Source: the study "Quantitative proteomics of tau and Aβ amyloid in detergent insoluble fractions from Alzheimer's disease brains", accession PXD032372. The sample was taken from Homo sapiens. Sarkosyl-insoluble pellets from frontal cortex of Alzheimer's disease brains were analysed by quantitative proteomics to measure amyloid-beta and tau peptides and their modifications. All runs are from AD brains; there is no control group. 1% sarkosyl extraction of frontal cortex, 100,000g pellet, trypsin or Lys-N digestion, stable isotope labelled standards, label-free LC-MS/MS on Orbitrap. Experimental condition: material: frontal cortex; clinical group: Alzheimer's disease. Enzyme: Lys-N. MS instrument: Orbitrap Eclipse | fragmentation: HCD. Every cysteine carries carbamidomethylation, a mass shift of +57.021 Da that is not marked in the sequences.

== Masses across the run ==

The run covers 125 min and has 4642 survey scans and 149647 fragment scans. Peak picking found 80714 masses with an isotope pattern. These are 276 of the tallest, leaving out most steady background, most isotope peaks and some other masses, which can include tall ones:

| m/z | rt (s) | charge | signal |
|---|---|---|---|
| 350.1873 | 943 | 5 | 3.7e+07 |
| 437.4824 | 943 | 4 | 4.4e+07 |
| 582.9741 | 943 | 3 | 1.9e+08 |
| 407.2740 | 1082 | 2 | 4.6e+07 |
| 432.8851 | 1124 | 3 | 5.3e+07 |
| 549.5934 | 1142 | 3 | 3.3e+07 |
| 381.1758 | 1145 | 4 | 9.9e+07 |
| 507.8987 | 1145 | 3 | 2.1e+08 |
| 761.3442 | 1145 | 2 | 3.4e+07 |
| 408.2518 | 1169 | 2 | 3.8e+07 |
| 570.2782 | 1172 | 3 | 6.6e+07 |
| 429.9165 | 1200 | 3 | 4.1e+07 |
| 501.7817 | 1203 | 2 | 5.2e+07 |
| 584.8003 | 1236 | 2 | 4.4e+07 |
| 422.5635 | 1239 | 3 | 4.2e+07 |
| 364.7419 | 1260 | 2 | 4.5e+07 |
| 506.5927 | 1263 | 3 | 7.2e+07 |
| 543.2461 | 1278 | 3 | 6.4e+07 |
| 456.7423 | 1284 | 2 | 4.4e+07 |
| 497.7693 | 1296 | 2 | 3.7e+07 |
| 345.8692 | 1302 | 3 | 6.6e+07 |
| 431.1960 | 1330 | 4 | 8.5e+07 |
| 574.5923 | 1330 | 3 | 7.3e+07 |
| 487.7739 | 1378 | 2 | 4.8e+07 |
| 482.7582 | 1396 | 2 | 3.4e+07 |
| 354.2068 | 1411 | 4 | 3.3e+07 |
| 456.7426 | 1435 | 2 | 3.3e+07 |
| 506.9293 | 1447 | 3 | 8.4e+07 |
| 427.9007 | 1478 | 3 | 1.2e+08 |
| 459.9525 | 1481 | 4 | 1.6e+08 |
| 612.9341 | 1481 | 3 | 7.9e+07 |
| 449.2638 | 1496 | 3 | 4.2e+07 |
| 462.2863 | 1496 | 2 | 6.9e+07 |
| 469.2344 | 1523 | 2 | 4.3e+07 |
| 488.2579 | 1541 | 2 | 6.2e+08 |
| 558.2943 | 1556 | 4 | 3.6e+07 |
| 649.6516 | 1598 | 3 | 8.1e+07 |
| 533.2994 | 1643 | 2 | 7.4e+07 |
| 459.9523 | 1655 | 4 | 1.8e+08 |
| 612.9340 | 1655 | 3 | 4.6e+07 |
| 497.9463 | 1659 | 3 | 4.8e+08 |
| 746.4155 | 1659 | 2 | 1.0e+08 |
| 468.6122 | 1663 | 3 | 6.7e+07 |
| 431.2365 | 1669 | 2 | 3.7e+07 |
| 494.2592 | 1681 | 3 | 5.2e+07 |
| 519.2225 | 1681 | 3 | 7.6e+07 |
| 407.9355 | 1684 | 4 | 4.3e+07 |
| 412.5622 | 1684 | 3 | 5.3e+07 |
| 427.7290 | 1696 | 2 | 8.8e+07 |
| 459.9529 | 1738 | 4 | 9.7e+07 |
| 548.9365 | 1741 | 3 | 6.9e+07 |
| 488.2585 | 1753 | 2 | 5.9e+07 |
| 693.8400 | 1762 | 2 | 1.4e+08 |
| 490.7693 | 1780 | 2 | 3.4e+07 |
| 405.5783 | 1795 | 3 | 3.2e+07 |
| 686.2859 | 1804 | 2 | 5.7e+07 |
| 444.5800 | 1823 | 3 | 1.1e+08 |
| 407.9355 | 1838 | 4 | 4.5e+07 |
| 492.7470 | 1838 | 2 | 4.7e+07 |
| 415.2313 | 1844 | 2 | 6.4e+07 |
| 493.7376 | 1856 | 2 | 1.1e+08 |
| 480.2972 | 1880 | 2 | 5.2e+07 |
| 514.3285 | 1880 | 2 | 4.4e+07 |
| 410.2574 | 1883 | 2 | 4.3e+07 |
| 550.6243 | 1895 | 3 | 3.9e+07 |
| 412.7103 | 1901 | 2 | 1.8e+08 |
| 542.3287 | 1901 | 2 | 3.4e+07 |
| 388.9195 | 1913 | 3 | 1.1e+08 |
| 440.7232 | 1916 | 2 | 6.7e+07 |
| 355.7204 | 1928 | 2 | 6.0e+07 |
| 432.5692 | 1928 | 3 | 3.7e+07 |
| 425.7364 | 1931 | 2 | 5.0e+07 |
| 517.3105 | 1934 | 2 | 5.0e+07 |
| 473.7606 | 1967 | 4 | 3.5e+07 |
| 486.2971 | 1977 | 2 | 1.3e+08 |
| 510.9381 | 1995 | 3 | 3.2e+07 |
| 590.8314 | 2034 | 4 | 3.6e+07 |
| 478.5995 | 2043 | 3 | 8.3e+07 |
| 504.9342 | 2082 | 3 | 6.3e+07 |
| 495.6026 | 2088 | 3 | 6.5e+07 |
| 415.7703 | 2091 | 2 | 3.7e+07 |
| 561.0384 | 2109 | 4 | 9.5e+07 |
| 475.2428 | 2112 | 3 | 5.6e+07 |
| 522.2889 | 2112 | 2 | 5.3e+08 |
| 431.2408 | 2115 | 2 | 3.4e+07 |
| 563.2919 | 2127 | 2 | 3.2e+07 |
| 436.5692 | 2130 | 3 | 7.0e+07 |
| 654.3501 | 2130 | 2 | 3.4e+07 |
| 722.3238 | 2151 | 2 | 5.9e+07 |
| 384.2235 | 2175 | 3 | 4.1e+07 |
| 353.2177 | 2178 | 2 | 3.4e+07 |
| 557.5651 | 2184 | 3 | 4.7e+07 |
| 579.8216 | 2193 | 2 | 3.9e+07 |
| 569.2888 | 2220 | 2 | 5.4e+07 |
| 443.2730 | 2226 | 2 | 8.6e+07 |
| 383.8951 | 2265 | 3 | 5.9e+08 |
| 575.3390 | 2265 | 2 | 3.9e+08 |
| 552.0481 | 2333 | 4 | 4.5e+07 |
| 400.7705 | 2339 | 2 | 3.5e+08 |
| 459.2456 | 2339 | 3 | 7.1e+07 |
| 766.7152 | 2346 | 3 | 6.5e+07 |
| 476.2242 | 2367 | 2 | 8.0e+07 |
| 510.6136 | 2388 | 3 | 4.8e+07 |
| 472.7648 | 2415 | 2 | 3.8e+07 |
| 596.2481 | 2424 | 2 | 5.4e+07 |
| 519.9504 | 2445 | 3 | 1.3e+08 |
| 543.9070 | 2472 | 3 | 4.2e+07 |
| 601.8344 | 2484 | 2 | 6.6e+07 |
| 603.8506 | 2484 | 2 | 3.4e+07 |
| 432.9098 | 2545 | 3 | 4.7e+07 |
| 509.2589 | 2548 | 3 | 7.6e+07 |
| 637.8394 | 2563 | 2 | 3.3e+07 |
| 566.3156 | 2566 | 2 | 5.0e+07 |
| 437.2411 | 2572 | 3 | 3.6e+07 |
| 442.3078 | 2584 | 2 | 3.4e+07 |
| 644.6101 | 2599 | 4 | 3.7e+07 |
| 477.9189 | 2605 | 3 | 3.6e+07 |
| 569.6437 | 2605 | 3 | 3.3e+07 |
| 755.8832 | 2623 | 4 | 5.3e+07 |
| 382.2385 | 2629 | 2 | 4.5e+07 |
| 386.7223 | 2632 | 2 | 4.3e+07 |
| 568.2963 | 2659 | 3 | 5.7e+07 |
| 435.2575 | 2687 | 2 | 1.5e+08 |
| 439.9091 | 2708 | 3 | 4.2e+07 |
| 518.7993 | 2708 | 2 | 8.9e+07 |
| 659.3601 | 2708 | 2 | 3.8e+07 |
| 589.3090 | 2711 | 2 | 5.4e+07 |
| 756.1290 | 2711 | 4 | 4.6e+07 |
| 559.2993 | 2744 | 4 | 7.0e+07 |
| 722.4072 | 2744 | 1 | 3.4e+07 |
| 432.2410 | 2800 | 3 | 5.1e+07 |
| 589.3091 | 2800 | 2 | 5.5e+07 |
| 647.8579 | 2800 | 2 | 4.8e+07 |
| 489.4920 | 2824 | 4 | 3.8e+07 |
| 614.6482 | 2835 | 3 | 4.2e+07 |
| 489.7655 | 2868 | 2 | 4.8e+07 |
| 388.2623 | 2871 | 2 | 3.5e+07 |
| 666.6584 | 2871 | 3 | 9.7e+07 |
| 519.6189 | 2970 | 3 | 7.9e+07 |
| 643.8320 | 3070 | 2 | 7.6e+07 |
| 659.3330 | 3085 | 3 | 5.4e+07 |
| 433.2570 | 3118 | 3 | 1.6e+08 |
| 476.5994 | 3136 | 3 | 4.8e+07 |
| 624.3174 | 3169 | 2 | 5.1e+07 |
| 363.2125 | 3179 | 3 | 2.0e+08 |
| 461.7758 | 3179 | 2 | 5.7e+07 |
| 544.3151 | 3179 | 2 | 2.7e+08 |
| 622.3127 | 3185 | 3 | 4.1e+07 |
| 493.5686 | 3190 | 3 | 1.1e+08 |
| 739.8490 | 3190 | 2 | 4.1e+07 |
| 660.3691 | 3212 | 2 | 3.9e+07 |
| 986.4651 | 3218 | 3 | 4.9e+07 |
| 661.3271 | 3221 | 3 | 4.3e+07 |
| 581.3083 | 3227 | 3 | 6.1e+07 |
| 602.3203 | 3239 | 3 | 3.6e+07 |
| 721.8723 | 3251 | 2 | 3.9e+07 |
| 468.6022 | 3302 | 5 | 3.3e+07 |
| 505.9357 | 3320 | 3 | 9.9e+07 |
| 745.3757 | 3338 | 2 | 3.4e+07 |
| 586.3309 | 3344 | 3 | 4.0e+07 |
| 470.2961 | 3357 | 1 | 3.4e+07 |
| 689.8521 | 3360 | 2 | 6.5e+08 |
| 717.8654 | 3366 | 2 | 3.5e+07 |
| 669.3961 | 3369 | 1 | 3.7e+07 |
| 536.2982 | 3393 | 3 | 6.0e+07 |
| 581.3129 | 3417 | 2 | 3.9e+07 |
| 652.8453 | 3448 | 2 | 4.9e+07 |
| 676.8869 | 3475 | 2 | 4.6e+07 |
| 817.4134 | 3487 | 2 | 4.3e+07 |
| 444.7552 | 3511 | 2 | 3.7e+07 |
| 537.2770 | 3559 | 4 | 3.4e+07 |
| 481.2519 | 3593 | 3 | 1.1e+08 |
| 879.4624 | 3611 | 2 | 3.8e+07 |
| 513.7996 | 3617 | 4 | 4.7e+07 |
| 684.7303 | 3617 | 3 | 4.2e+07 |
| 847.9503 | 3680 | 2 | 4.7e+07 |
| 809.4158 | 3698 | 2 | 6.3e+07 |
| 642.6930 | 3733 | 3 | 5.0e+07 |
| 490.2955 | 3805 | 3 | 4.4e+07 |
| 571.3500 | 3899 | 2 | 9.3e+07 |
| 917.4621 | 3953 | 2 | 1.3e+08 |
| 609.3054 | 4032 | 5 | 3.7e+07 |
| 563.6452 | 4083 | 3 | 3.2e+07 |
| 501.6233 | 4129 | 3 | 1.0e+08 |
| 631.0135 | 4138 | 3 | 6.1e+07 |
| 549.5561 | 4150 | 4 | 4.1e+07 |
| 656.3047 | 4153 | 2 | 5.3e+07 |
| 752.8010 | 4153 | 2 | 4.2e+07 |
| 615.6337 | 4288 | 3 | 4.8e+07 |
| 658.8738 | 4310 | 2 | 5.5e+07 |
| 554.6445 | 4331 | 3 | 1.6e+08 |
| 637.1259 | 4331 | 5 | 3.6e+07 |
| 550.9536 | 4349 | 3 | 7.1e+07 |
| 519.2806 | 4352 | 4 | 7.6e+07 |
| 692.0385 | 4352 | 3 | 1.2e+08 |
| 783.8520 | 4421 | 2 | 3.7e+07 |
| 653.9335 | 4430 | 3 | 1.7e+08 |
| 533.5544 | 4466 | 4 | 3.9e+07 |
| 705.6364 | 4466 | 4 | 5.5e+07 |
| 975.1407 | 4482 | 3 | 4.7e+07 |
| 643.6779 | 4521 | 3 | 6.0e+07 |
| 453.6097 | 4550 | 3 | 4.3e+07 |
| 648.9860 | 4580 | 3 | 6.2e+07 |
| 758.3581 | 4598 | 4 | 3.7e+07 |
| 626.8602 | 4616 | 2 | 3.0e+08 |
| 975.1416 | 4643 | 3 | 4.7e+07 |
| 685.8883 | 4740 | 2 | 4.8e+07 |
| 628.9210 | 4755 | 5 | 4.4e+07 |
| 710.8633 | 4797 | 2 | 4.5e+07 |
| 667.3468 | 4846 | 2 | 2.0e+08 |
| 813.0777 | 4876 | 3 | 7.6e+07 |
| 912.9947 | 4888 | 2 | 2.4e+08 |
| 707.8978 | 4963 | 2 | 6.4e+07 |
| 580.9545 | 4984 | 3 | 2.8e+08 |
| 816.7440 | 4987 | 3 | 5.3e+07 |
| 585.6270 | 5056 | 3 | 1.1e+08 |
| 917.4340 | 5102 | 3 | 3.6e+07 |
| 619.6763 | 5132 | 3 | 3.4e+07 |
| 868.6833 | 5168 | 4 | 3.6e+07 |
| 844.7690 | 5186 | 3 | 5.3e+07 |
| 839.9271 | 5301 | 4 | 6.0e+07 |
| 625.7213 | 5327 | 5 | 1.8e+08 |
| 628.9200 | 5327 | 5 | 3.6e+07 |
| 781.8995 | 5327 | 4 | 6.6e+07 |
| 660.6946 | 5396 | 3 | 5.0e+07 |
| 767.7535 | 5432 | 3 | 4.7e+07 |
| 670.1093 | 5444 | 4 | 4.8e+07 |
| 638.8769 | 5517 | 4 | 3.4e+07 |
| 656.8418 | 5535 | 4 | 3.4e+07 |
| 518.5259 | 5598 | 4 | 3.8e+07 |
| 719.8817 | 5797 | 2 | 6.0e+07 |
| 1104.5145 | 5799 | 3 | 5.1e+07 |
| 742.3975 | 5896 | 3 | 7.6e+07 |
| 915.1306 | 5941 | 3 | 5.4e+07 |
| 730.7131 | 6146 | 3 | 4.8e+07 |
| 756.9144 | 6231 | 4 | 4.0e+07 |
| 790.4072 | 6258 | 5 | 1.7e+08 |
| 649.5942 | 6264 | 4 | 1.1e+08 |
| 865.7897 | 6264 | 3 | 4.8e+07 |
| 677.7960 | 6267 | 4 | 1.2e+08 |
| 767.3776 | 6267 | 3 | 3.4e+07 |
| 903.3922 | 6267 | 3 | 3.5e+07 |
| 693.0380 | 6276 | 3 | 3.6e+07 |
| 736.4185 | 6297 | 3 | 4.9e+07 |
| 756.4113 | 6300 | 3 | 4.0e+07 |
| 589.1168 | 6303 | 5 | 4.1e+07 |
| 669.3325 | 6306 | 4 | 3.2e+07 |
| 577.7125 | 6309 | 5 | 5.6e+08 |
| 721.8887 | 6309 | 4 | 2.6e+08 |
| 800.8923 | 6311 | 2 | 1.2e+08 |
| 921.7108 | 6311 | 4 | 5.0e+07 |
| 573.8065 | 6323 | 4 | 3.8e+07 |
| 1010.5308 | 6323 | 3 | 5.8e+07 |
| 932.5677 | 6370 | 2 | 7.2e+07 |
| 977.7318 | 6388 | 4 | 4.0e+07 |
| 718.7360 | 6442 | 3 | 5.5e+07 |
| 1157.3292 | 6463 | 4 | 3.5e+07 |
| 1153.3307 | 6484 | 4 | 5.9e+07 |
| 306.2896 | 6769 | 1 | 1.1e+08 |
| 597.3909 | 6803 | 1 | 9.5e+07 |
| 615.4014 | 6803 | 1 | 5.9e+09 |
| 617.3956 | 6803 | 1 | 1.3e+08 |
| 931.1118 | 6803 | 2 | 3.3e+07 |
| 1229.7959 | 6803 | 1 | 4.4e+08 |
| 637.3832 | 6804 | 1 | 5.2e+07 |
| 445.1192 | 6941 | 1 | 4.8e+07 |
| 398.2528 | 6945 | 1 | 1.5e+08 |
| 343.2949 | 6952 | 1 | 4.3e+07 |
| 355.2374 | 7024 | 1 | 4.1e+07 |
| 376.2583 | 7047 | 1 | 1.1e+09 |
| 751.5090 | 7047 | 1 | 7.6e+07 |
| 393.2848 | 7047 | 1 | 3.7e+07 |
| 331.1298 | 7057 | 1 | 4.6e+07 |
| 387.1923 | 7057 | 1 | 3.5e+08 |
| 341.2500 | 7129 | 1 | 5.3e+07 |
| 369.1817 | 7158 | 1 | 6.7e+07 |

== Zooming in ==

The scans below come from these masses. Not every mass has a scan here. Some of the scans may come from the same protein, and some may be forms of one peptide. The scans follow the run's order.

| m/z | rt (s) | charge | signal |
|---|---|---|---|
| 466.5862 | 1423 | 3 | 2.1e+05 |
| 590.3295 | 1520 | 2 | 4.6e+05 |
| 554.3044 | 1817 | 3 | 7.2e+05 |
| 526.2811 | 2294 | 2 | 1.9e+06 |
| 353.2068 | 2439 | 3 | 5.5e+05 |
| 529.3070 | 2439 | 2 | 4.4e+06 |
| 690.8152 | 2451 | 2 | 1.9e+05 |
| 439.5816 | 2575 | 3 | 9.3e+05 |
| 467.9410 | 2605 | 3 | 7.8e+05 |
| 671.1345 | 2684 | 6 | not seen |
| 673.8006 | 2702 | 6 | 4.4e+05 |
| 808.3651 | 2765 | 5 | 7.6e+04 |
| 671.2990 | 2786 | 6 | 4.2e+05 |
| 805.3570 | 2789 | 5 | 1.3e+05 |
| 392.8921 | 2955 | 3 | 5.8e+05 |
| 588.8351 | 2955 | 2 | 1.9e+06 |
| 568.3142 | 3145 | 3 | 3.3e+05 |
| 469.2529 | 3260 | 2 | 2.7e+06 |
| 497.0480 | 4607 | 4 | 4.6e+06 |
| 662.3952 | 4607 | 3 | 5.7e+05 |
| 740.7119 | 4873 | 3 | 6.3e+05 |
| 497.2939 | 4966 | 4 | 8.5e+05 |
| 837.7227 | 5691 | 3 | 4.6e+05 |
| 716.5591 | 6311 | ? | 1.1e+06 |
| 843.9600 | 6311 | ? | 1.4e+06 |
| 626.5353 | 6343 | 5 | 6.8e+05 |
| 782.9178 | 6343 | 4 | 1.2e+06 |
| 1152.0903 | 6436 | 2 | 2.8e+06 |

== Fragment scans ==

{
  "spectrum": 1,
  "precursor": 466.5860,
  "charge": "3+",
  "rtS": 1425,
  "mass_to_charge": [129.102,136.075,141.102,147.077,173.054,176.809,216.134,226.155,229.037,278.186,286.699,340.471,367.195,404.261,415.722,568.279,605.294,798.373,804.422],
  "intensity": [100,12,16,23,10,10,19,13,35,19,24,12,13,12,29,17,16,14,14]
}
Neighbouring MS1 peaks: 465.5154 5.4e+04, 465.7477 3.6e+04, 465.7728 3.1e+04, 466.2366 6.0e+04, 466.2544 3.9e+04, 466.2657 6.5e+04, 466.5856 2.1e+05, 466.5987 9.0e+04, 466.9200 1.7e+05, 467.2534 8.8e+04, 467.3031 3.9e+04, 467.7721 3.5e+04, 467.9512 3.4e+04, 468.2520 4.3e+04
Peak assignments:
y(3) 367.195
y(5) 568.279
y(7) 798.373
b(2)^2 129.102
b(3) 404.261
int(SK) 216.134
Y immonium 136.075
What it could be:
  KKFPVTENSKGY, 90%

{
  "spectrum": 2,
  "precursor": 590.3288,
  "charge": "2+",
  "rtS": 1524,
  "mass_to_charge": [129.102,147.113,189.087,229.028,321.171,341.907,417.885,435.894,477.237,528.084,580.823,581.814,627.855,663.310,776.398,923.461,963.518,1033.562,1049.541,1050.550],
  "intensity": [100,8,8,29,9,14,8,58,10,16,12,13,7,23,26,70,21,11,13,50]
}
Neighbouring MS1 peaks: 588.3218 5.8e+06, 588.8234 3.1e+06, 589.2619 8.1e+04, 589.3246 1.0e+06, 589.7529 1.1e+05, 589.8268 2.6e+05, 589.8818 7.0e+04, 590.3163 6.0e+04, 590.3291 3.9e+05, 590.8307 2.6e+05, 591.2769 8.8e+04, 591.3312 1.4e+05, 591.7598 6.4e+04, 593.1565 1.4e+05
Peak assignments:
y(1) 147.113
y(4) 477.237
y(5) 663.310
y(6) 776.398
y(7) 923.461
b(8) 1033.562
y(1)-H2O 129.102
prec-NH3^2 581.814
What it could be:
  KKFIWNSEK, 99%

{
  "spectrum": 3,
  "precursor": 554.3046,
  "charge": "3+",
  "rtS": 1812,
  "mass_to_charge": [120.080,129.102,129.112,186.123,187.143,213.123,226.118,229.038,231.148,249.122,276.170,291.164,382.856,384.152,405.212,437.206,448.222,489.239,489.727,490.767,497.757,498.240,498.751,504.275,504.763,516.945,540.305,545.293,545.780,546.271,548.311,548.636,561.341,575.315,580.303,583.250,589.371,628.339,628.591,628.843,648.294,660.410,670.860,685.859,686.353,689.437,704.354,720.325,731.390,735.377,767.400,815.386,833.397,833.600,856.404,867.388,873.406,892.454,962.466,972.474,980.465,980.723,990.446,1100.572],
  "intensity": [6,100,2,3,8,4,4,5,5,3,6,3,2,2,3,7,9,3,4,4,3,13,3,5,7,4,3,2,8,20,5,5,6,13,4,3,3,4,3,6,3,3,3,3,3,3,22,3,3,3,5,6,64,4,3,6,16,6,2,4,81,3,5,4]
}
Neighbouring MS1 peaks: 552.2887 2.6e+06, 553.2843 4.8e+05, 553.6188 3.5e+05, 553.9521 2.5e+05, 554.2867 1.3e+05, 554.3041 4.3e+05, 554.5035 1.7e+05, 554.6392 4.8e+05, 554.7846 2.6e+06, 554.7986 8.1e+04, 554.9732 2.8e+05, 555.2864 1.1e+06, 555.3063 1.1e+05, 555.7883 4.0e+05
Peak assignments:
y(3) 291.164
y(4) 405.212
y(6) 648.294
y(8) 873.406
y(8)^2 437.206
y(9) 972.474
y(10) 1100.572
y(13)^2 731.390
b(5) 561.341
b(6) 689.437
b(11)^2 628.843
prec-H2O^3 548.311
prec-NH3^3 548.636
F immonium 120.080
What it could be:
  KATFIKVPQN[+0.9840]QNGKS, 40%
  KATFIKVPQNQ[+0.9840]NGKS, 25%
  KATFIKVPQNQN[+0.9840]GKS, 20%

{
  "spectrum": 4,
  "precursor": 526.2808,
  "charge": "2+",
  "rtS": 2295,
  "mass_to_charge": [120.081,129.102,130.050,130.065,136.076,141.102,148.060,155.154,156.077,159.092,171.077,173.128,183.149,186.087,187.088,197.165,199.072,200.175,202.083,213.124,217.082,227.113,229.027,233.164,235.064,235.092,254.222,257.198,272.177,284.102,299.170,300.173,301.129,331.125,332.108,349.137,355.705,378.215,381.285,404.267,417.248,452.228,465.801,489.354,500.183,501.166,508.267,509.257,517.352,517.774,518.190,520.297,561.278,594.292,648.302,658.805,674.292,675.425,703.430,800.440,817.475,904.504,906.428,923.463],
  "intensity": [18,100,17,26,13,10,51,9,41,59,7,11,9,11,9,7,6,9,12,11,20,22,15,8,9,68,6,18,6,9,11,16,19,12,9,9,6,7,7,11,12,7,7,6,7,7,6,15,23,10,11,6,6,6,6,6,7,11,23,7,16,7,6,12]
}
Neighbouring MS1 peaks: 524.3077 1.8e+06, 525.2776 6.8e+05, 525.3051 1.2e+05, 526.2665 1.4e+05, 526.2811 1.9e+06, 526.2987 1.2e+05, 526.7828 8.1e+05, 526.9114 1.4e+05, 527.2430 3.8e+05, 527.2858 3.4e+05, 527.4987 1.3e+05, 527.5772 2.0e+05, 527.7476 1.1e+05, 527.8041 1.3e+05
Peak assignments:
y(1) 148.060
y(2) 235.092
y(3) 349.137
y(5) 648.302
y(7) 923.463
b(2) 257.198
b(3) 404.267
b(4) 517.352
b(5) 703.430
b(6) 817.475
b(7) 904.504
y(1)-H2O 130.050
y(2)-H2O 217.082
y(3)-H2O 331.125
y(3)-NH3 332.108
y(4)-NH3 518.190
y(7)-NH3 906.428
b(6)-NH3 800.440
a(4) 489.354
prec-NH3^2 517.774
int(NS) 202.083
int(IW-CO) 272.177
int(IW) 300.173
int(WN) 301.129
F immonium 120.081
W immonium 159.092
What it could be:
  KKFIWNSE, 99%

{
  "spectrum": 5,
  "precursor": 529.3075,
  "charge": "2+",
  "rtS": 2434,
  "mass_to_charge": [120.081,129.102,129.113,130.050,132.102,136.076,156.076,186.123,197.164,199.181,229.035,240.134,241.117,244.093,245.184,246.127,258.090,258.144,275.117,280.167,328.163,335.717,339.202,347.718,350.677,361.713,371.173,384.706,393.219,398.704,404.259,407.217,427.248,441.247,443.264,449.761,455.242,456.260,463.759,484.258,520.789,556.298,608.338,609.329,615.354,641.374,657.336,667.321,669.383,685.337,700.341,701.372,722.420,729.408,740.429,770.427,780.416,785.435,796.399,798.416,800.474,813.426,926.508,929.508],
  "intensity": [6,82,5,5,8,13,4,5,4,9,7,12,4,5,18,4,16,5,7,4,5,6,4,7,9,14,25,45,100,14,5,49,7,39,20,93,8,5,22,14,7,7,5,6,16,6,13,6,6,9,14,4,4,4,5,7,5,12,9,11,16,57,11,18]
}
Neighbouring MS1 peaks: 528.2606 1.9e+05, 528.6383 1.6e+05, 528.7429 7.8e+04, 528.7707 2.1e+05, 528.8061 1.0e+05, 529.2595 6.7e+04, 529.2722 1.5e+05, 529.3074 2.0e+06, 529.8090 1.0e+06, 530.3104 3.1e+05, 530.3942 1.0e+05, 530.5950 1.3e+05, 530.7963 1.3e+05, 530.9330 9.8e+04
Peak assignments:
y(1) 132.102
y(2) 245.184
y(5) 615.354
y(7) 800.474
y(8) 929.508
b(2) 258.144
b(4) 443.264
b(6) 700.341
b(6)^2 350.677
b(7) 813.426
b(7)^2 407.217
b(8) 926.508
b(8)^2 463.759
y(8)-H2O^2 456.260
b(2)-H2O 240.134
b(2)-NH3 241.117
b(7)-NH3 796.399
b(7)-NH3^2 398.704
b(8)-NH3^2 455.242
a(7) 785.435
prec-NH3^2 520.789
int(PCI) 371.173
int(PCII) 484.258
What it could be:
  KEGKPCIII, 99%

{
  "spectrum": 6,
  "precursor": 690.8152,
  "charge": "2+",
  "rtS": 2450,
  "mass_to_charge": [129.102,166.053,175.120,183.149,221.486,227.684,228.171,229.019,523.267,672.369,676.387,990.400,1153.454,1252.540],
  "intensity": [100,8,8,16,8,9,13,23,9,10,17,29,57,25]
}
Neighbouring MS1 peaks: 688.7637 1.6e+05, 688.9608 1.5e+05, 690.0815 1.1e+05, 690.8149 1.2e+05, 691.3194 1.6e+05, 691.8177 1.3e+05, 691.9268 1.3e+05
Peak assignments:
y(7) 990.400
y(8) 1153.454
y(9) 1252.540
b(2) 228.171
What it could be:
  KVYSYFECRE, 90%

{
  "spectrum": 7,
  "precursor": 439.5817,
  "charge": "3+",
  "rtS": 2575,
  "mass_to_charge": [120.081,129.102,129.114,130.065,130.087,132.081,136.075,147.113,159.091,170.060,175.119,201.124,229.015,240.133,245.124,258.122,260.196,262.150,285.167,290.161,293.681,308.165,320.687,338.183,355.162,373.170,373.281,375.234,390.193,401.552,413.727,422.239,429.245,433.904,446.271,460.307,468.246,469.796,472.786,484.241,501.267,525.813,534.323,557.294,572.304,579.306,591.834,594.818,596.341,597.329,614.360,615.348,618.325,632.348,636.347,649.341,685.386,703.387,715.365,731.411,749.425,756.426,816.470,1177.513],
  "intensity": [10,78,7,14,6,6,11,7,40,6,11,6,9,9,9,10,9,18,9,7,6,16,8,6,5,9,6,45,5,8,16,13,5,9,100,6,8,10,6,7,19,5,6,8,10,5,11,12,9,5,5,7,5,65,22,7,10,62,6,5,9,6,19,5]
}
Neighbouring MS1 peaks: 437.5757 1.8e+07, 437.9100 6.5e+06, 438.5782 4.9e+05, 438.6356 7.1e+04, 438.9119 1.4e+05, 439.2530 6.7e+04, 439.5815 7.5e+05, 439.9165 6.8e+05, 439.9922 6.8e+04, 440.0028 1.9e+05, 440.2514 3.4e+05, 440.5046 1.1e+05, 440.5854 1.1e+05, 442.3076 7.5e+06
Peak assignments:
y(1) 175.119
y(2) 262.150
y(3) 375.234
y(4) 446.271
y(5) 632.348
y(6) 703.387
y(7) 816.470
y(8)^2 472.786
y(10)^2 594.818
b(3) 373.170
b(4) 501.267
b(6) 685.386
y(2)-NH3 245.124
y(4)-NH3 429.245
y(5)-NH3^2 308.165
b(3)-H2O 355.162
b(4)-NH3 484.241
b(5)-H2O 596.341
prec-NH3^3 433.904
int(LS) 201.124
int(AW) 258.122
R immonium 129.114
W immonium 159.091
What it could be:
  KDEKIAWALSR, 99%

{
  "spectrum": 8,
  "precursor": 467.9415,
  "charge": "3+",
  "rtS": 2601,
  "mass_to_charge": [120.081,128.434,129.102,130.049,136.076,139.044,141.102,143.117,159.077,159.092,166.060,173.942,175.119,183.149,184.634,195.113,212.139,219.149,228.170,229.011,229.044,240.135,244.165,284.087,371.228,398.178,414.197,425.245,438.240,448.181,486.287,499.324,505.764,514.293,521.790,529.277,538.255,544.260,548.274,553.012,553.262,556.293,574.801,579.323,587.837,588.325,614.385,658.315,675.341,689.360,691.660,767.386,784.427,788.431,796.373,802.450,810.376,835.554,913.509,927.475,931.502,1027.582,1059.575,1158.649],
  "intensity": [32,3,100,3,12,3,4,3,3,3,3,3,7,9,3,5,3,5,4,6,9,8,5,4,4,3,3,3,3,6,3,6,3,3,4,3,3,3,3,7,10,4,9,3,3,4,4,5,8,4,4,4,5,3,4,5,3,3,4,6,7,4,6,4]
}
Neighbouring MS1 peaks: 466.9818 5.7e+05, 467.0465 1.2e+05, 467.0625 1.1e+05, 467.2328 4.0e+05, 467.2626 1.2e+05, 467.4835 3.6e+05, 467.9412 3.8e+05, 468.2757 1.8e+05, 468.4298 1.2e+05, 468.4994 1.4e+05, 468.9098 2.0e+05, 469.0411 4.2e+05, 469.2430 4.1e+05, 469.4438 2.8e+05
Peak assignments:
y(2) 244.165
y(4) 486.287
y(5) 614.385
y(9) 1027.582
y(9)^2 514.293
y(11)^3 425.245
b(2) 228.170
b(6) 675.341
b(7) 788.431
b(10) 1158.649
b(5)-NH3 529.277
b(6)-NH3 658.315
int(EIK) 371.228
int(GNEI) 414.197
int(FGNE) 448.181
int(KLEK) 499.324
F immonium 120.081
What it could be:
  KVFGNEIKLEKP, 99%

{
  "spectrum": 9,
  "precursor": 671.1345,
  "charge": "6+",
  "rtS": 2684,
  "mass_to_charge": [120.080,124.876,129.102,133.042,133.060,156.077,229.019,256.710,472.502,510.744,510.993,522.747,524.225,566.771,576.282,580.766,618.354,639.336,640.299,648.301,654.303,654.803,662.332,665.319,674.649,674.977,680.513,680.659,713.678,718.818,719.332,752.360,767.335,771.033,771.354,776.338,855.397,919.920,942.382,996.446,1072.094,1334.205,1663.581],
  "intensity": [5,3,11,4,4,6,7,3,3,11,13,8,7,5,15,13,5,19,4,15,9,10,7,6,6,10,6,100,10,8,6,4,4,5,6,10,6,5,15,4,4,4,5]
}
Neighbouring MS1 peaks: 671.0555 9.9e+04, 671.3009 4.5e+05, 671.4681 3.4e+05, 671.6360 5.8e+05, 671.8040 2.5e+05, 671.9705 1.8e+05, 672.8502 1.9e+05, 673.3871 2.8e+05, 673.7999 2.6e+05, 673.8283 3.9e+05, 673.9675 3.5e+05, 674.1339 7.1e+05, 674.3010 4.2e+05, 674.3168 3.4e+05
Peak assignments:
y(8)^2 522.747
y(14)^3 576.282
y(16)^3 648.301
y(17)^3 680.659
y(18)^3 713.678
y(20)^3 771.033
b(9)^2 524.225
b(10)^2 580.766
b(11)^2 654.303
b(12)^2 718.818
b(13)^2 776.338
b(16)^2 942.382
y(14)-NH3^2 855.397
y(15)-NH3^2 919.920
b(13)-H2O^2 767.335
F immonium 120.080
C(cam) immonium 133.042
b(11)^2+i 654.803
What it could be:
  KDSAQRDDMIFEDCGDVPSEPKERGDFNHERGER, 90%

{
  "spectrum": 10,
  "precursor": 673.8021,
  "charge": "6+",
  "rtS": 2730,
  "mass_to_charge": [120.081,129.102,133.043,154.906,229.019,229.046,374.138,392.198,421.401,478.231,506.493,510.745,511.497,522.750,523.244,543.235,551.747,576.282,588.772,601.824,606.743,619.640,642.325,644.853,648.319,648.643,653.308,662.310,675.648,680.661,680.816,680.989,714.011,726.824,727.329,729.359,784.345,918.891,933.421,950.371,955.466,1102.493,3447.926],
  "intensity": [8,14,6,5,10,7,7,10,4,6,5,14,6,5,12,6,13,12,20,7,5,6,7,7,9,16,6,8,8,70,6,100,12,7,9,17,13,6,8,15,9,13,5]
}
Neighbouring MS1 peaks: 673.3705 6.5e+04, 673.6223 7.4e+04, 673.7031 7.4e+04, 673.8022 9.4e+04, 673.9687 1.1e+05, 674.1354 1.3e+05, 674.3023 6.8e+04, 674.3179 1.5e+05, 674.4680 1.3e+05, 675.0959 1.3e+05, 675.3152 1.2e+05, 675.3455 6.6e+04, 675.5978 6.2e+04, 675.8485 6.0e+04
Compared with scan 9, this peptide measures about 16.01 Da heavier. Shared peaks include that scan's y(8)^2, y(14)^3 and y(17)^3. Moved by the same mass, divided by the ion's charge: that scan's b(10)^2 to 588.772, b(11)^2 to 662.310, b(12)^2 to 726.824, b(13)^2 to 784.345, b(16)^2 to 950.371.
Peak assignments:
y(6)^2 392.198
y(8)^2 522.750
y(14)^3 576.282
y(16)^3 648.319
y(17)^3 680.661
b(10)^2 588.772
b(11)^2 662.310
b(12)^2 726.824
b(13)^2 784.345
b(16)^2 950.371
b(11)-H2O^2 653.308
F immonium 120.081
C(cam) immonium 133.043
y(17)^3+i 680.989
b(12)^2+i 727.329
What it could be:
  KDSAQRDDM[+15.9949]IFEDCGDVPSEPKERGDFNHERGER, 90%

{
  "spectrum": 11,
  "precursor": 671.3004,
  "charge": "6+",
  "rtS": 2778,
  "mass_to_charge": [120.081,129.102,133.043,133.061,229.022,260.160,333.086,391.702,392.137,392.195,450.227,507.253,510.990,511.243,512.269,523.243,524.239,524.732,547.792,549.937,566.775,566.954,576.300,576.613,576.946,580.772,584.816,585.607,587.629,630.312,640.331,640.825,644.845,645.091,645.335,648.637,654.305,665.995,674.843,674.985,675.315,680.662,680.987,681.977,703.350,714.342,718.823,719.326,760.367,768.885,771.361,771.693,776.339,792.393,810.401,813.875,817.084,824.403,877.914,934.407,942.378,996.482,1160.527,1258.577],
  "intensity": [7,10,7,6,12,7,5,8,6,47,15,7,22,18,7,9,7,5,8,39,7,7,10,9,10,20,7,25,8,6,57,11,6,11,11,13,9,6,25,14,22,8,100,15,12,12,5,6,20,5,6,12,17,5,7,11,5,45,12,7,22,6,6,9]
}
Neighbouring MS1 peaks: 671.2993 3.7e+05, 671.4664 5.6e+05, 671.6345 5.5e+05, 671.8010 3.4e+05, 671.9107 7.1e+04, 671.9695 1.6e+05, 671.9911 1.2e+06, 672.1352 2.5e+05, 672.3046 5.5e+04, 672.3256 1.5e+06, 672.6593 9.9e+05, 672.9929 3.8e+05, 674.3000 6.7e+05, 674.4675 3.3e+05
Against scan 9, the neutral mass is about 1.00 Da heavier. Recurring here: scan 9's b(10)^2, b(11)^2, b(12)^2, b(13)^2 and b(16)^2. Shifted by that mass, divided by the ion's charge: scan 9's y(8)^2 to 523.243, y(14)^3 to 576.613, y(16)^3 to 648.637, y(17)^3 to 680.987, y(20)^3 to 771.361.
Peak assignments:
y(6)^2 392.195
y(8)^2 523.243
y(14)^3 576.613
y(16)^3 648.637
y(17)^3 680.987
y(20)^3 771.361
b(10) 1160.527
b(10)^2 580.772
b(11)^2 654.305
b(12)^2 718.823
b(13)^2 776.339
b(16)^2 942.378
int(DCG) 333.086
F immonium 120.081
C(cam) immonium 133.043
y(14)^3+i 576.946
b(12)^2+i 719.326
y(20)^3+i 771.693
What it could be:
  KDSAQRDDMIFEDCGDVPSEPKERGDFN[+0.9840]HERGER, 80%
  KDSAQRDDMIFEDCGDVPSEPKERGDFNHERGER picked at isotope +1, 5%

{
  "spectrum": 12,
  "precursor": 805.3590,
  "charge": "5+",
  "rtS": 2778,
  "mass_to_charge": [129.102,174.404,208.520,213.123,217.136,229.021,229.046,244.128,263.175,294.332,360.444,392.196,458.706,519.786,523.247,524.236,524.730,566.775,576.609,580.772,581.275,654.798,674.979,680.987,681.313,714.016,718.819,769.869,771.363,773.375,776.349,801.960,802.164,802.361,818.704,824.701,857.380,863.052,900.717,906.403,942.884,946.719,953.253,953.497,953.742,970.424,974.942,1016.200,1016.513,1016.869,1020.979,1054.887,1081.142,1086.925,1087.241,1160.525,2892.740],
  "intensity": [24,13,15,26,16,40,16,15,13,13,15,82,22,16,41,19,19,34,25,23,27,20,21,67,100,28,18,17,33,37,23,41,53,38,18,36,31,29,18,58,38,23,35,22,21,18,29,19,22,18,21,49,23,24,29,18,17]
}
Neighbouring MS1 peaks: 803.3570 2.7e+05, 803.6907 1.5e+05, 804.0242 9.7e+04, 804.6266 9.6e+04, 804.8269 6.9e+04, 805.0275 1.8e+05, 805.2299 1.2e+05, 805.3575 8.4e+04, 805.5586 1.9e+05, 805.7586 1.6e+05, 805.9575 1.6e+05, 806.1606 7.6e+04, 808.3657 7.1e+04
Compared with scan 9, this peptide measures about 1.00 Da heavier. Shared peaks include scan 9's b(9)^2, b(10)^2, b(12)^2 and b(13)^2. Shifted by that mass, divided by the ion's charge: scan 9's y(8)^2 to 523.247, y(14)^3 to 576.609, y(17)^3 to 680.987, y(18)^3 to 714.016, y(20)^3 to 771.363.
Peak assignments:
y(6)^2 392.196
y(8)^2 523.247
y(14)^3 576.609
y(17)^2 1020.979
y(17)^3 680.987
y(18)^3 714.016
y(20)^3 771.363
y(21)^3 824.701
y(22)^3 863.052
b(2) 244.128
b(8)^2 458.706
b(9)^2 524.236
b(10) 1160.525
b(10)^2 580.772
b(12)^2 718.819
b(13)^2 776.349
prec-NH3^5 801.960
b(10)^2+i 581.275
prec-NH3^5+i 802.164
prec-NH3^5+2i 802.361
What it could be:
  KDSAQRDDMIFEDCGDVPSEPKERGDFN[+0.9840]HERGER, 80%

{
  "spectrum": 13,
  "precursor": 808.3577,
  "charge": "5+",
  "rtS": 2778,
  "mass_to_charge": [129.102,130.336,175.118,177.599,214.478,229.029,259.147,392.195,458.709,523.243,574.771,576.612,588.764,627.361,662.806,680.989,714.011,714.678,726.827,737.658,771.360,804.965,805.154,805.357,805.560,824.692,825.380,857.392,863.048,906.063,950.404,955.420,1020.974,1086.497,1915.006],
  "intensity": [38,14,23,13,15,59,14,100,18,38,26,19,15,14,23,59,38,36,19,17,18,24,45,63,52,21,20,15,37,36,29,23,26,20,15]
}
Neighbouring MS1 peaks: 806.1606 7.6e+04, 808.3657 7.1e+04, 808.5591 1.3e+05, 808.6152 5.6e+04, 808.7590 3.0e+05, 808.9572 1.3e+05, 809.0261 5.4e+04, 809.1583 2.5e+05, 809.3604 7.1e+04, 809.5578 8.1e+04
Same neutral mass as scan 10, in a different charge state. Shared peaks include that scan's b(10)^2, b(12)^2 and y(6)^2.
Peak assignments:
y(1) 175.118
y(4)^2 259.147
y(6)^2 392.195
b(8)^2 458.709
b(10)^2 588.764
b(12)^2 726.827
prec-NH3^5 804.965
What it could be:
  KDSAQRDDM[+15.9949]IFEDCGDVPSEPKERGDFNHERGER, 60%

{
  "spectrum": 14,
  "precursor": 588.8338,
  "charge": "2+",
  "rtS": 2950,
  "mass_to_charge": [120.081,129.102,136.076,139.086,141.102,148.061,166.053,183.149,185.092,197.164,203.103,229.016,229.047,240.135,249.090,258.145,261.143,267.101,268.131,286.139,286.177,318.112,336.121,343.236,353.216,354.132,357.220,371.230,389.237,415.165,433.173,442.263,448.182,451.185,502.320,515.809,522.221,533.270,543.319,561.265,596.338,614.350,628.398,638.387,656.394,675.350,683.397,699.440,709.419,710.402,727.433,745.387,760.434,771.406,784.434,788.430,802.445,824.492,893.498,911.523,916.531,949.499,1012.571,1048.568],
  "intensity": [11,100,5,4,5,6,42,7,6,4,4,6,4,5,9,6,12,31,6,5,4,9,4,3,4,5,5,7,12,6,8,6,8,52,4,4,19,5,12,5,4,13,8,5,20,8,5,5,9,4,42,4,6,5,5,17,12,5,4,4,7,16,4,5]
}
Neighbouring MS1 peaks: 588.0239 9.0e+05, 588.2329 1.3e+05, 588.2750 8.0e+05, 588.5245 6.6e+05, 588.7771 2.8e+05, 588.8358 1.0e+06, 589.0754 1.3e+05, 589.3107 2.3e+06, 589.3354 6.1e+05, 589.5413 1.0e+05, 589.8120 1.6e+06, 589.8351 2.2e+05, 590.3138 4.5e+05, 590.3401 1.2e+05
Relative to scan 8, this peptide measures about 225.15 Da lighter. Recurring here: scan 8's b(6) and b(7). Moved by the same mass: that scan's y(4) to 261.143 (y(2) here), y(5) to 389.237 (y(3) here), y(9) to 802.445 (y(7) here).
Peak assignments:
y(1) 148.061
y(2) 261.143
y(3) 389.237
y(4) 502.320
y(7) 802.445
y(8) 949.499
y(9) 1048.568
b(6) 675.350
b(7) 788.430
b(8) 916.531
y(3)-H2O 371.230
y(5)-NH3 614.350
y(7)-H2O 784.434
b(7)-NH3 771.406
b(9)-NH3 1012.571
a(7) 760.434
int(FGNE) 448.182
F immonium 120.081
What it could be:
  KVFGNEIKLE, 99%
Probably mixed in: KEITALAPSTM[+15.9949] [z=2] - y(1) 166.053, b(2) 258.145, y(2) 267.101, y(3) 354.132, y(4) 451.185, y(5) 522.221, b(6) 656.394, b(7) 727.433, b(8) 824.492, b(9) 911.523

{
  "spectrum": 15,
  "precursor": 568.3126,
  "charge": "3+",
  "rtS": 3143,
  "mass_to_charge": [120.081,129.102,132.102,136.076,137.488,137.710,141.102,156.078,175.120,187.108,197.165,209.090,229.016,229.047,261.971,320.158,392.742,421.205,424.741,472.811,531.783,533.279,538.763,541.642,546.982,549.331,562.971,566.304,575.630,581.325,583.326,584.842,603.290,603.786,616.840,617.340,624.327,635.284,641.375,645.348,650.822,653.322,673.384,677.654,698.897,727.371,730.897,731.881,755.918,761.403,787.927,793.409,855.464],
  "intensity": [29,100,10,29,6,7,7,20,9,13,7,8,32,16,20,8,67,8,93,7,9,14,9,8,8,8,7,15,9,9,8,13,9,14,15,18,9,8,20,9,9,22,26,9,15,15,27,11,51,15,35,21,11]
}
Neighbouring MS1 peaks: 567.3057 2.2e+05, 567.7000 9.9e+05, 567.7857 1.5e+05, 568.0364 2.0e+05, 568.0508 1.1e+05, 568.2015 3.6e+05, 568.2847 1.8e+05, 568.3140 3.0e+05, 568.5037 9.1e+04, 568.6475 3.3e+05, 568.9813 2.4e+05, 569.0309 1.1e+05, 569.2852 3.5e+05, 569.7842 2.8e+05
Peak assignments:
y(1) 175.120
y(7)^2 424.741
y(9)^2 531.783
y(10)^2 581.325
y(11)^2 616.840
y(12)^2 673.384
y(13)^2 730.897
y(14)^2 787.927
b(8) 855.464
y(7)-CH4SO^2 392.742
y(11)-CH4SO^2 584.842
y(13)-CH4SO^2 698.897
b(6)-NH3 624.327
b(14)-H2O^2 755.918
prec-CH4SO^3 546.982
y(11)^2+i 617.340
What it could be:
  KNDLAVVDVRIGM[+15.9949]TR, 99%

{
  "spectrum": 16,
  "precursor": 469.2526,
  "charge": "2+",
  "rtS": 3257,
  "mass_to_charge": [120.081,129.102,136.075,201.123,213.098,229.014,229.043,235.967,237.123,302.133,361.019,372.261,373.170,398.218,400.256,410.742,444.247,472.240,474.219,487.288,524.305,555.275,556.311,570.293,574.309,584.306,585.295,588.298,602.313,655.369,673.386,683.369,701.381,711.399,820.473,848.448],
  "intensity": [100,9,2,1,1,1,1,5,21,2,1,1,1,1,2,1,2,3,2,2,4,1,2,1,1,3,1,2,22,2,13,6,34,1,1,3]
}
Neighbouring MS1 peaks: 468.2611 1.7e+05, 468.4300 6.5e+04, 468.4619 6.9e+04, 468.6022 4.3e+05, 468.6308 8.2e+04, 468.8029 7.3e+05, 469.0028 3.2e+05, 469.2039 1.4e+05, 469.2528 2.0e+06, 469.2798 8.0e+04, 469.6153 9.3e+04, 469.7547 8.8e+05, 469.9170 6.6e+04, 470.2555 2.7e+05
Peak assignments:
y(2) 237.123
b(4) 400.256
b(5) 487.288
b(6) 602.313
b(7) 701.381
b(8) 848.448
b(6)-H2O 584.306
b(7)-H2O 683.369
a(4) 372.261
a(7) 673.386
int(IS) 201.123
int(SDV) 302.133
int(GISD) 373.170
F immonium 120.081
What it could be:
  KTGISDVFA, 99%

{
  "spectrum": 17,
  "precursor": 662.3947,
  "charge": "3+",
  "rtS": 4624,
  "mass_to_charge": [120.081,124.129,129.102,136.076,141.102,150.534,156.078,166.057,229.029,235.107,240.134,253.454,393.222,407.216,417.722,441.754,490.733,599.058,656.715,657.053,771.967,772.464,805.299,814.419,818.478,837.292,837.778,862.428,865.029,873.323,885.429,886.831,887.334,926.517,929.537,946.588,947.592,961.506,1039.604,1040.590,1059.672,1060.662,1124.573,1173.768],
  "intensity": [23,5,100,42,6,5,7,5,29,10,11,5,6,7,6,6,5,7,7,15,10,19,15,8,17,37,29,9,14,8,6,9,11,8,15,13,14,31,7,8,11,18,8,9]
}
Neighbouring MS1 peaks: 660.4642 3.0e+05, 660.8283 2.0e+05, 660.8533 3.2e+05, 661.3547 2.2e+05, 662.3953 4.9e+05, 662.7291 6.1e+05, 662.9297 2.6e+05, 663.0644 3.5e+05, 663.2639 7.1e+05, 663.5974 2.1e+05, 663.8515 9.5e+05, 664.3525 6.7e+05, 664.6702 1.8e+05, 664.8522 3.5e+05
Compared with scan 5, the neutral mass is about 927.56 Da heavier. Shared peaks include scan 5's b(7)^2 and b(8). Moved by the same mass: that scan's y(1) to 1059.672 (y(9) here).
Peak assignments:
y(8) 946.588
y(9) 1059.672
y(13)^2 771.967
b(7)^2 407.216
b(8) 926.517
b(9) 1039.604
b(2)-H2O 240.134
F immonium 120.081
y(8)+i 947.592
What it could be:
  KEGKPCIIIKLNRVLGF, 90%

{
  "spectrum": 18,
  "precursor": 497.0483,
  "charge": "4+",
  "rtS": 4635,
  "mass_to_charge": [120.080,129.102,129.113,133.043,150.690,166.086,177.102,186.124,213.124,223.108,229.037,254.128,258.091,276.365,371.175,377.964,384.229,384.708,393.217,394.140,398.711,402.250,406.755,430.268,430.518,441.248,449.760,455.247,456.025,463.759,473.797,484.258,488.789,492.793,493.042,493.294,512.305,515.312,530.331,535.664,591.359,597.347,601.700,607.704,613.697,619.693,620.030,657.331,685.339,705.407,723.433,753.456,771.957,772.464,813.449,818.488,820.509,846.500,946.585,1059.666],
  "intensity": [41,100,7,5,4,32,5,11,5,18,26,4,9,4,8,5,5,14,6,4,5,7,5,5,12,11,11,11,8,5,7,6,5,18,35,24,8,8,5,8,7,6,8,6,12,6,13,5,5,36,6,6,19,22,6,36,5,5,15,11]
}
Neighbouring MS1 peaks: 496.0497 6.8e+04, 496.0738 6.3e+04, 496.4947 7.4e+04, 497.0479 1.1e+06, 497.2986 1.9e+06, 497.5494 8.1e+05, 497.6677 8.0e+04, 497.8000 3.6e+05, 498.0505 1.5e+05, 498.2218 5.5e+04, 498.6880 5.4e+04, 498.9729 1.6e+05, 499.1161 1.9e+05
Same neutral mass as scan 17, in a different charge state and at about the same time. Recurring here: that scan's y(8), y(9) and y(13)^2.
Peak assignments:
y(1) 166.086
y(2) 223.108
y(5) 591.359
y(6) 705.407
y(7) 818.488
y(8) 946.585
y(8)^2 473.797
y(9) 1059.666
y(9)^2 530.331
y(12)^2 723.433
y(13)^2 771.957
y(16)^3 619.693
b(8)^2 463.759
b(7)-NH3^2 398.711
b(8)-NH3^2 455.247
prec-NH3^4 492.793
int(PCI) 371.175
int(PCII) 484.258
F immonium 120.080
R immonium 129.113
C(cam) immonium 133.043
prec-NH3^4+i 493.042
prec-NH3^4+2i 493.294
y(13)^2+i 772.464
What it could be:
  KEGKPCIIIKLNRVLGF, 99%

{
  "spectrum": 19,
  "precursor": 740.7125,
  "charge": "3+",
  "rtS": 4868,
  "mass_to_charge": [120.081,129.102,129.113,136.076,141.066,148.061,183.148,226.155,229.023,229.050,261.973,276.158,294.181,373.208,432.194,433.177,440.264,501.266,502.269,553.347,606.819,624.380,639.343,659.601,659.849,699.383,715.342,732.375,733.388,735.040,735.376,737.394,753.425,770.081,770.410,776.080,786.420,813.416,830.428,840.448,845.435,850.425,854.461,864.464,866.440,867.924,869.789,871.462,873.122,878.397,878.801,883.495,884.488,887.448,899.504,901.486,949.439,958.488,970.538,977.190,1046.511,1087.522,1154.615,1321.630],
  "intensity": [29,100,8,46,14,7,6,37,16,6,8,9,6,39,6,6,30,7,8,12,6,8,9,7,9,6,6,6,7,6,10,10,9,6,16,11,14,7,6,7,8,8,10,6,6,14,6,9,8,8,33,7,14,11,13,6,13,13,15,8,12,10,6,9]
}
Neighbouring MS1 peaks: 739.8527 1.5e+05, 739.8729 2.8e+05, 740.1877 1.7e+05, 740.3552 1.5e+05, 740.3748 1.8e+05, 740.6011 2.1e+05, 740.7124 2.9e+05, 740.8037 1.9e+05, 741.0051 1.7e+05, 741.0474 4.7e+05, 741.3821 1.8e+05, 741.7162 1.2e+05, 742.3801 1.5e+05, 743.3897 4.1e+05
Peak assignments:
y(1) 148.061
y(2) 276.158
y(3) 373.208
y(8) 958.488
y(9) 1087.522
y(11) 1321.630
y(17)^2 1046.511
b(5) 639.343
b(6) 786.420
b(7) 899.504
b(8) 970.538
b(14)^2 867.924
prec-NH3^3 735.040
F immonium 120.081
Y immonium 136.076
prec-NH3^3+i 735.376
What it could be:
  KFSLYFLAYEDKNDIPKE, 99%
Probably mixed in: KLRRESWEREVKQLQEETPPGGPLTEALPPAR [z=5] - y(4) 440.264, y(5) 553.347, y(6) 624.380, y(7) 753.425

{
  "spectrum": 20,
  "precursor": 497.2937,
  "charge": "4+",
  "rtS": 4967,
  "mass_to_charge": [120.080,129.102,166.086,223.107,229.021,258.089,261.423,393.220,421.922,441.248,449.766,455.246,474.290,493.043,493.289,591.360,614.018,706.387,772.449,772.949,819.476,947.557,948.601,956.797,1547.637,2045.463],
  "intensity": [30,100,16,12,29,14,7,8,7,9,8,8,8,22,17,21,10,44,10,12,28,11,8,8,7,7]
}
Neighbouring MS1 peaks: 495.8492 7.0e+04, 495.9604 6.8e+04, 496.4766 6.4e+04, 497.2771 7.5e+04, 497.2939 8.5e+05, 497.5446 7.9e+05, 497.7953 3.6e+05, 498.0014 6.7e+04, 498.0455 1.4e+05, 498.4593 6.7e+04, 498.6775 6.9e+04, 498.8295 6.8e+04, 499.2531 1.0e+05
Against scan 18, this peptide measures about 0.98 Da heavier. Shared peaks include that scan's y(1), y(2) and y(5). Moved by the same mass, divided by the ion's charge: scan 18's y(6) to 706.387, y(7) to 819.476, y(8) to 947.557, y(8)^2 to 474.290, y(13)^2 to 772.449.
Peak assignments:
y(1) 166.086
y(2) 223.107
y(5) 591.360
y(6) 706.387
y(7) 819.476
y(8) 947.557
y(8)^2 474.290
y(13)^2 772.449
b(8)-NH3^2 455.246
prec-NH3^4 493.043
int(PC) 258.089
F immonium 120.080
prec-NH3^4+i 493.289
y(13)^2+i 772.949
What it could be:
  KEGKPCIIIKLN[+0.9840]RVLGF, 90%

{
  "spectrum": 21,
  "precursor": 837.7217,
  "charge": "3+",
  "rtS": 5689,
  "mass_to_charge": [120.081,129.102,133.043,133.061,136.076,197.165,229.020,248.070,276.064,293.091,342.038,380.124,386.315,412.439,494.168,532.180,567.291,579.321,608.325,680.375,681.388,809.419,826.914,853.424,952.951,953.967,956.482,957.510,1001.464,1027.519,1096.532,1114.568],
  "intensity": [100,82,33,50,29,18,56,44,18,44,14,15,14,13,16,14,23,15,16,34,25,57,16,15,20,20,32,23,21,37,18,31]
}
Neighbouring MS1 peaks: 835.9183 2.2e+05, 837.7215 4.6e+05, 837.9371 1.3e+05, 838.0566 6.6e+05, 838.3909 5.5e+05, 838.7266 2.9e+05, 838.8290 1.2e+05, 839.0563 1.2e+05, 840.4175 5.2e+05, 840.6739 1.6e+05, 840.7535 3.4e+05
Peak assignments:
y(1) 133.061
y(2) 293.091
y(3) 380.124
y(4) 494.168
b(5) 567.291
b(6) 680.375
b(7) 809.419
b(8) 956.482
b(9) 1027.519
b(10) 1114.568
b(17)^2 952.951
y(2)-NH3 276.064
b(10)-H2O 1096.532
int(SC) 248.070
F immonium 120.081
C(cam) immonium 133.043
Y immonium 136.076
What it could be:
  KGYAFIEFASFEDAKEALNSCN, 99%

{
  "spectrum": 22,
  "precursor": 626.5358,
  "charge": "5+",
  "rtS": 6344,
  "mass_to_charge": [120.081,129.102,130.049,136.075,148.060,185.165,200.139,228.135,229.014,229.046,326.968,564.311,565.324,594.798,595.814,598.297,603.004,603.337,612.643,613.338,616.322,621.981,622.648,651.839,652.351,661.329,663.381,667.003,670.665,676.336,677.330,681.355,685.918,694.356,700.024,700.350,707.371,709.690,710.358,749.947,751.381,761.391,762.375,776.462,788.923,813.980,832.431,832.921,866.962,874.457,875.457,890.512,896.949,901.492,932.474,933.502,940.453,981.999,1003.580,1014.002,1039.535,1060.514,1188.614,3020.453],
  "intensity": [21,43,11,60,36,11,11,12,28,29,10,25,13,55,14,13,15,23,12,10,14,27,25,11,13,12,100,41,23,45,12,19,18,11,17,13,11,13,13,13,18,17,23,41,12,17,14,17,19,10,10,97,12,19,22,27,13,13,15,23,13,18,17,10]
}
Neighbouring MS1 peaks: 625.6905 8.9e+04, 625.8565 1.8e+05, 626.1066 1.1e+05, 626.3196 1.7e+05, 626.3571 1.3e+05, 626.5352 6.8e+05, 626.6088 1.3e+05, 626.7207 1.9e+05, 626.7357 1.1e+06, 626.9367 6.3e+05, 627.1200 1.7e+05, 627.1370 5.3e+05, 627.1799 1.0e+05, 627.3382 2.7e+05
Peak assignments:
y(1) 148.060
y(4) 564.311
y(5) 663.381
y(6) 776.462
y(7) 890.512
y(8) 1003.580
b(10) 1188.614
b(10)^2 594.798
b(12)^2 707.371
b(14)^2 832.431
b(15)^2 896.949
b(15)^3 598.297
b(16)^2 932.474
b(16)^3 621.981
b(17)^2 1014.002
b(17)^3 676.336
y(1)-H2O 130.049
int(LN-CO) 200.139
int(LN) 228.135
F immonium 120.081
Y immonium 136.075
What it could be:
  KTEISFRPNDPKSYEAYVLNIVRFLE, 90%

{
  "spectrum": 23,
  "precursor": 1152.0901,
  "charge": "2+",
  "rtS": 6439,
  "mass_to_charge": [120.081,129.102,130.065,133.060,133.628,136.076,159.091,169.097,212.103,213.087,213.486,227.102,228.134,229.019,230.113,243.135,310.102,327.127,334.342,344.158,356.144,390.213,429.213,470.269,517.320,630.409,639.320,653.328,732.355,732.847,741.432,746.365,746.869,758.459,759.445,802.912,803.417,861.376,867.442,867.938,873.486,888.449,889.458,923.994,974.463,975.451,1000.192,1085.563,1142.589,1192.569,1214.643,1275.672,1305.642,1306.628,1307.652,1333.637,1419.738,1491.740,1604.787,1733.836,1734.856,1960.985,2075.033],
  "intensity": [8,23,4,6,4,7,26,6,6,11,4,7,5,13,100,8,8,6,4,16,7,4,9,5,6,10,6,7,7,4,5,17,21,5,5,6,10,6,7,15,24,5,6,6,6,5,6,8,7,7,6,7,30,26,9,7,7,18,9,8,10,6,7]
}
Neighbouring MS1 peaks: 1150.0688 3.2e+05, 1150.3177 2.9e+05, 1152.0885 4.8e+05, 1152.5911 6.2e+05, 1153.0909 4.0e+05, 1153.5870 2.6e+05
Peak assignments:
y(1) 133.060
y(2) 230.113
y(3) 344.158
y(11) 1333.637
b(5) 517.320
b(6) 630.409
b(7) 758.459
b(8) 873.486
b(10) 1085.563
b(11) 1142.589
b(12) 1305.642
b(12)^2 653.328
b(13) 1491.740
b(13)^2 746.365
b(14) 1604.787
b(14)^2 802.912
b(15) 1733.836
b(15)^2 867.442
y(2)-H2O 212.103
y(2)-NH3 213.087
y(3)-NH3 327.127
b(2)-NH3 169.097
b(7)-NH3 741.432
int(LN) 228.134
int(IE) 243.135
int(WIE) 429.213
F immonium 120.081
Y immonium 136.076
W immonium 159.091
b(13)^2+i 746.869
b(14)^2+i 803.417
b(15)^2+i 867.938
What it could be:
  KGLAFIQDPDGYWIEILNPN, 99%

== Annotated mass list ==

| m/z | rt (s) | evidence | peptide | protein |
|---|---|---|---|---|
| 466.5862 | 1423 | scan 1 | KKFPVTENSKGY | NAMPT |
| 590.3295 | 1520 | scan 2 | KKFIWNSEK | ATP1B1 |
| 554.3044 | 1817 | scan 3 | KATFIKVPQN[+0.9840]QNGKS (site uncertain) | NCL |
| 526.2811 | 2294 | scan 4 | KKFIWNSE | ATP1B1 |
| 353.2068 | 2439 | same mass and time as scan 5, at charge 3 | KEGKPCIII | ATP1B1 |
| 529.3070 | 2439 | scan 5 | KEGKPCIII | ATP1B1 |
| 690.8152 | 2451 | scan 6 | KVYSYFECRE | NAMPT |
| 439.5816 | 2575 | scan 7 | KDEKIAWALSR | GLO1 |
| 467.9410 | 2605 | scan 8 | KVFGNEIKLEKP | NCL |
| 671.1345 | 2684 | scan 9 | KDSAQRDDMIFEDCGDVPSEPKERGDFNHERGER | ATP1B1 |
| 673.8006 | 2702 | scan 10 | KDSAQRDDM[+15.9949]IFEDCGDVPSEPKERGDFNHERGER | ATP1B1 |
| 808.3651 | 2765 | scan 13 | KDSAQRDDM[+15.9949]IFEDCGDVPSEPKERGDFNHERGER (uncertain) | ATP1B1, if the peptide is right |
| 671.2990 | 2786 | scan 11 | KDSAQRDDMIFEDCGDVPSEPKERGDFN[+0.9840]HERGER (uncertain) | ATP1B1 |
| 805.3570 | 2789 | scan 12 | KDSAQRDDMIFEDCGDVPSEPKERGDFN[+0.9840]HERGER (uncertain) | ATP1B1, if the peptide is right |
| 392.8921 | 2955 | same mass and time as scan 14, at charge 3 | KVFGNEIKLE | NCL |
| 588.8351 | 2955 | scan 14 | KVFGNEIKLE | NCL |
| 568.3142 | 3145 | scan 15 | KNDLAVVDVRIGM[+15.9949]TR | NCL |
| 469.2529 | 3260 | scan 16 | KTGISDVFA | NCL |
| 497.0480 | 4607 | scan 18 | KEGKPCIIIKLNRVLGF | ATP1B1 |
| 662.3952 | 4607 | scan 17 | KEGKPCIIIKLNRVLGF | ATP1B1 |
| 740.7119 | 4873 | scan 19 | KFSLYFLAYEDKNDIPKE | GLO1 |
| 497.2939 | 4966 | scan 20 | KEGKPCIIIKLN[+0.9840]RVLGF | ATP1B1 |
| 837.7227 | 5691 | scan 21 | KGYAFIEFASFEDAKEALNSCN | NCL |
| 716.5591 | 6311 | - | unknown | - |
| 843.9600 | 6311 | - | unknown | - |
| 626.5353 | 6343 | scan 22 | KTEISFRPNDPKSYEAYVLNIVRFLE | ATP1B1 |
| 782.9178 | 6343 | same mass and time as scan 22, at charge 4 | KTEISFRPNDPKSYEAYVLNIVRFLE | ATP1B1 |
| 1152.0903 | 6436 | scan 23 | KGLAFIQDPDGYWIEILNPN | GLO1 |

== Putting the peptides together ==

- Scans 1 and 6: 2 peptides of Nicotinamide phosphoribosyltransferase (NAMPT, P43490). These scans cover residues 32-41 and 330-341 of its 491 residues.
- Scans 2, 4, 5, 9, 10, 11, 17, 18, 20 and 22: 6 peptides of Sodium/potassium-transporting ATPase subunit beta-1 (ATP1B1, P05026). These scans cover residues 13-21, 85-110, 113-146 and 170-186 of its 303 residues. Scans 12 and 13 may belong here too.
- Scans 3, 8, 14, 15, 16 and 21: 6 peptides of Nucleolin (NCL, P19338). These scans cover residues 324-347, 370-381 and 508-544 of its 710 residues.
- Scans 7, 19 and 23: 3 peptides of Lactoylglutathione lyase (GLO1, Q04760). These scans cover residues 67-95 and 159-178 of its 184 residues.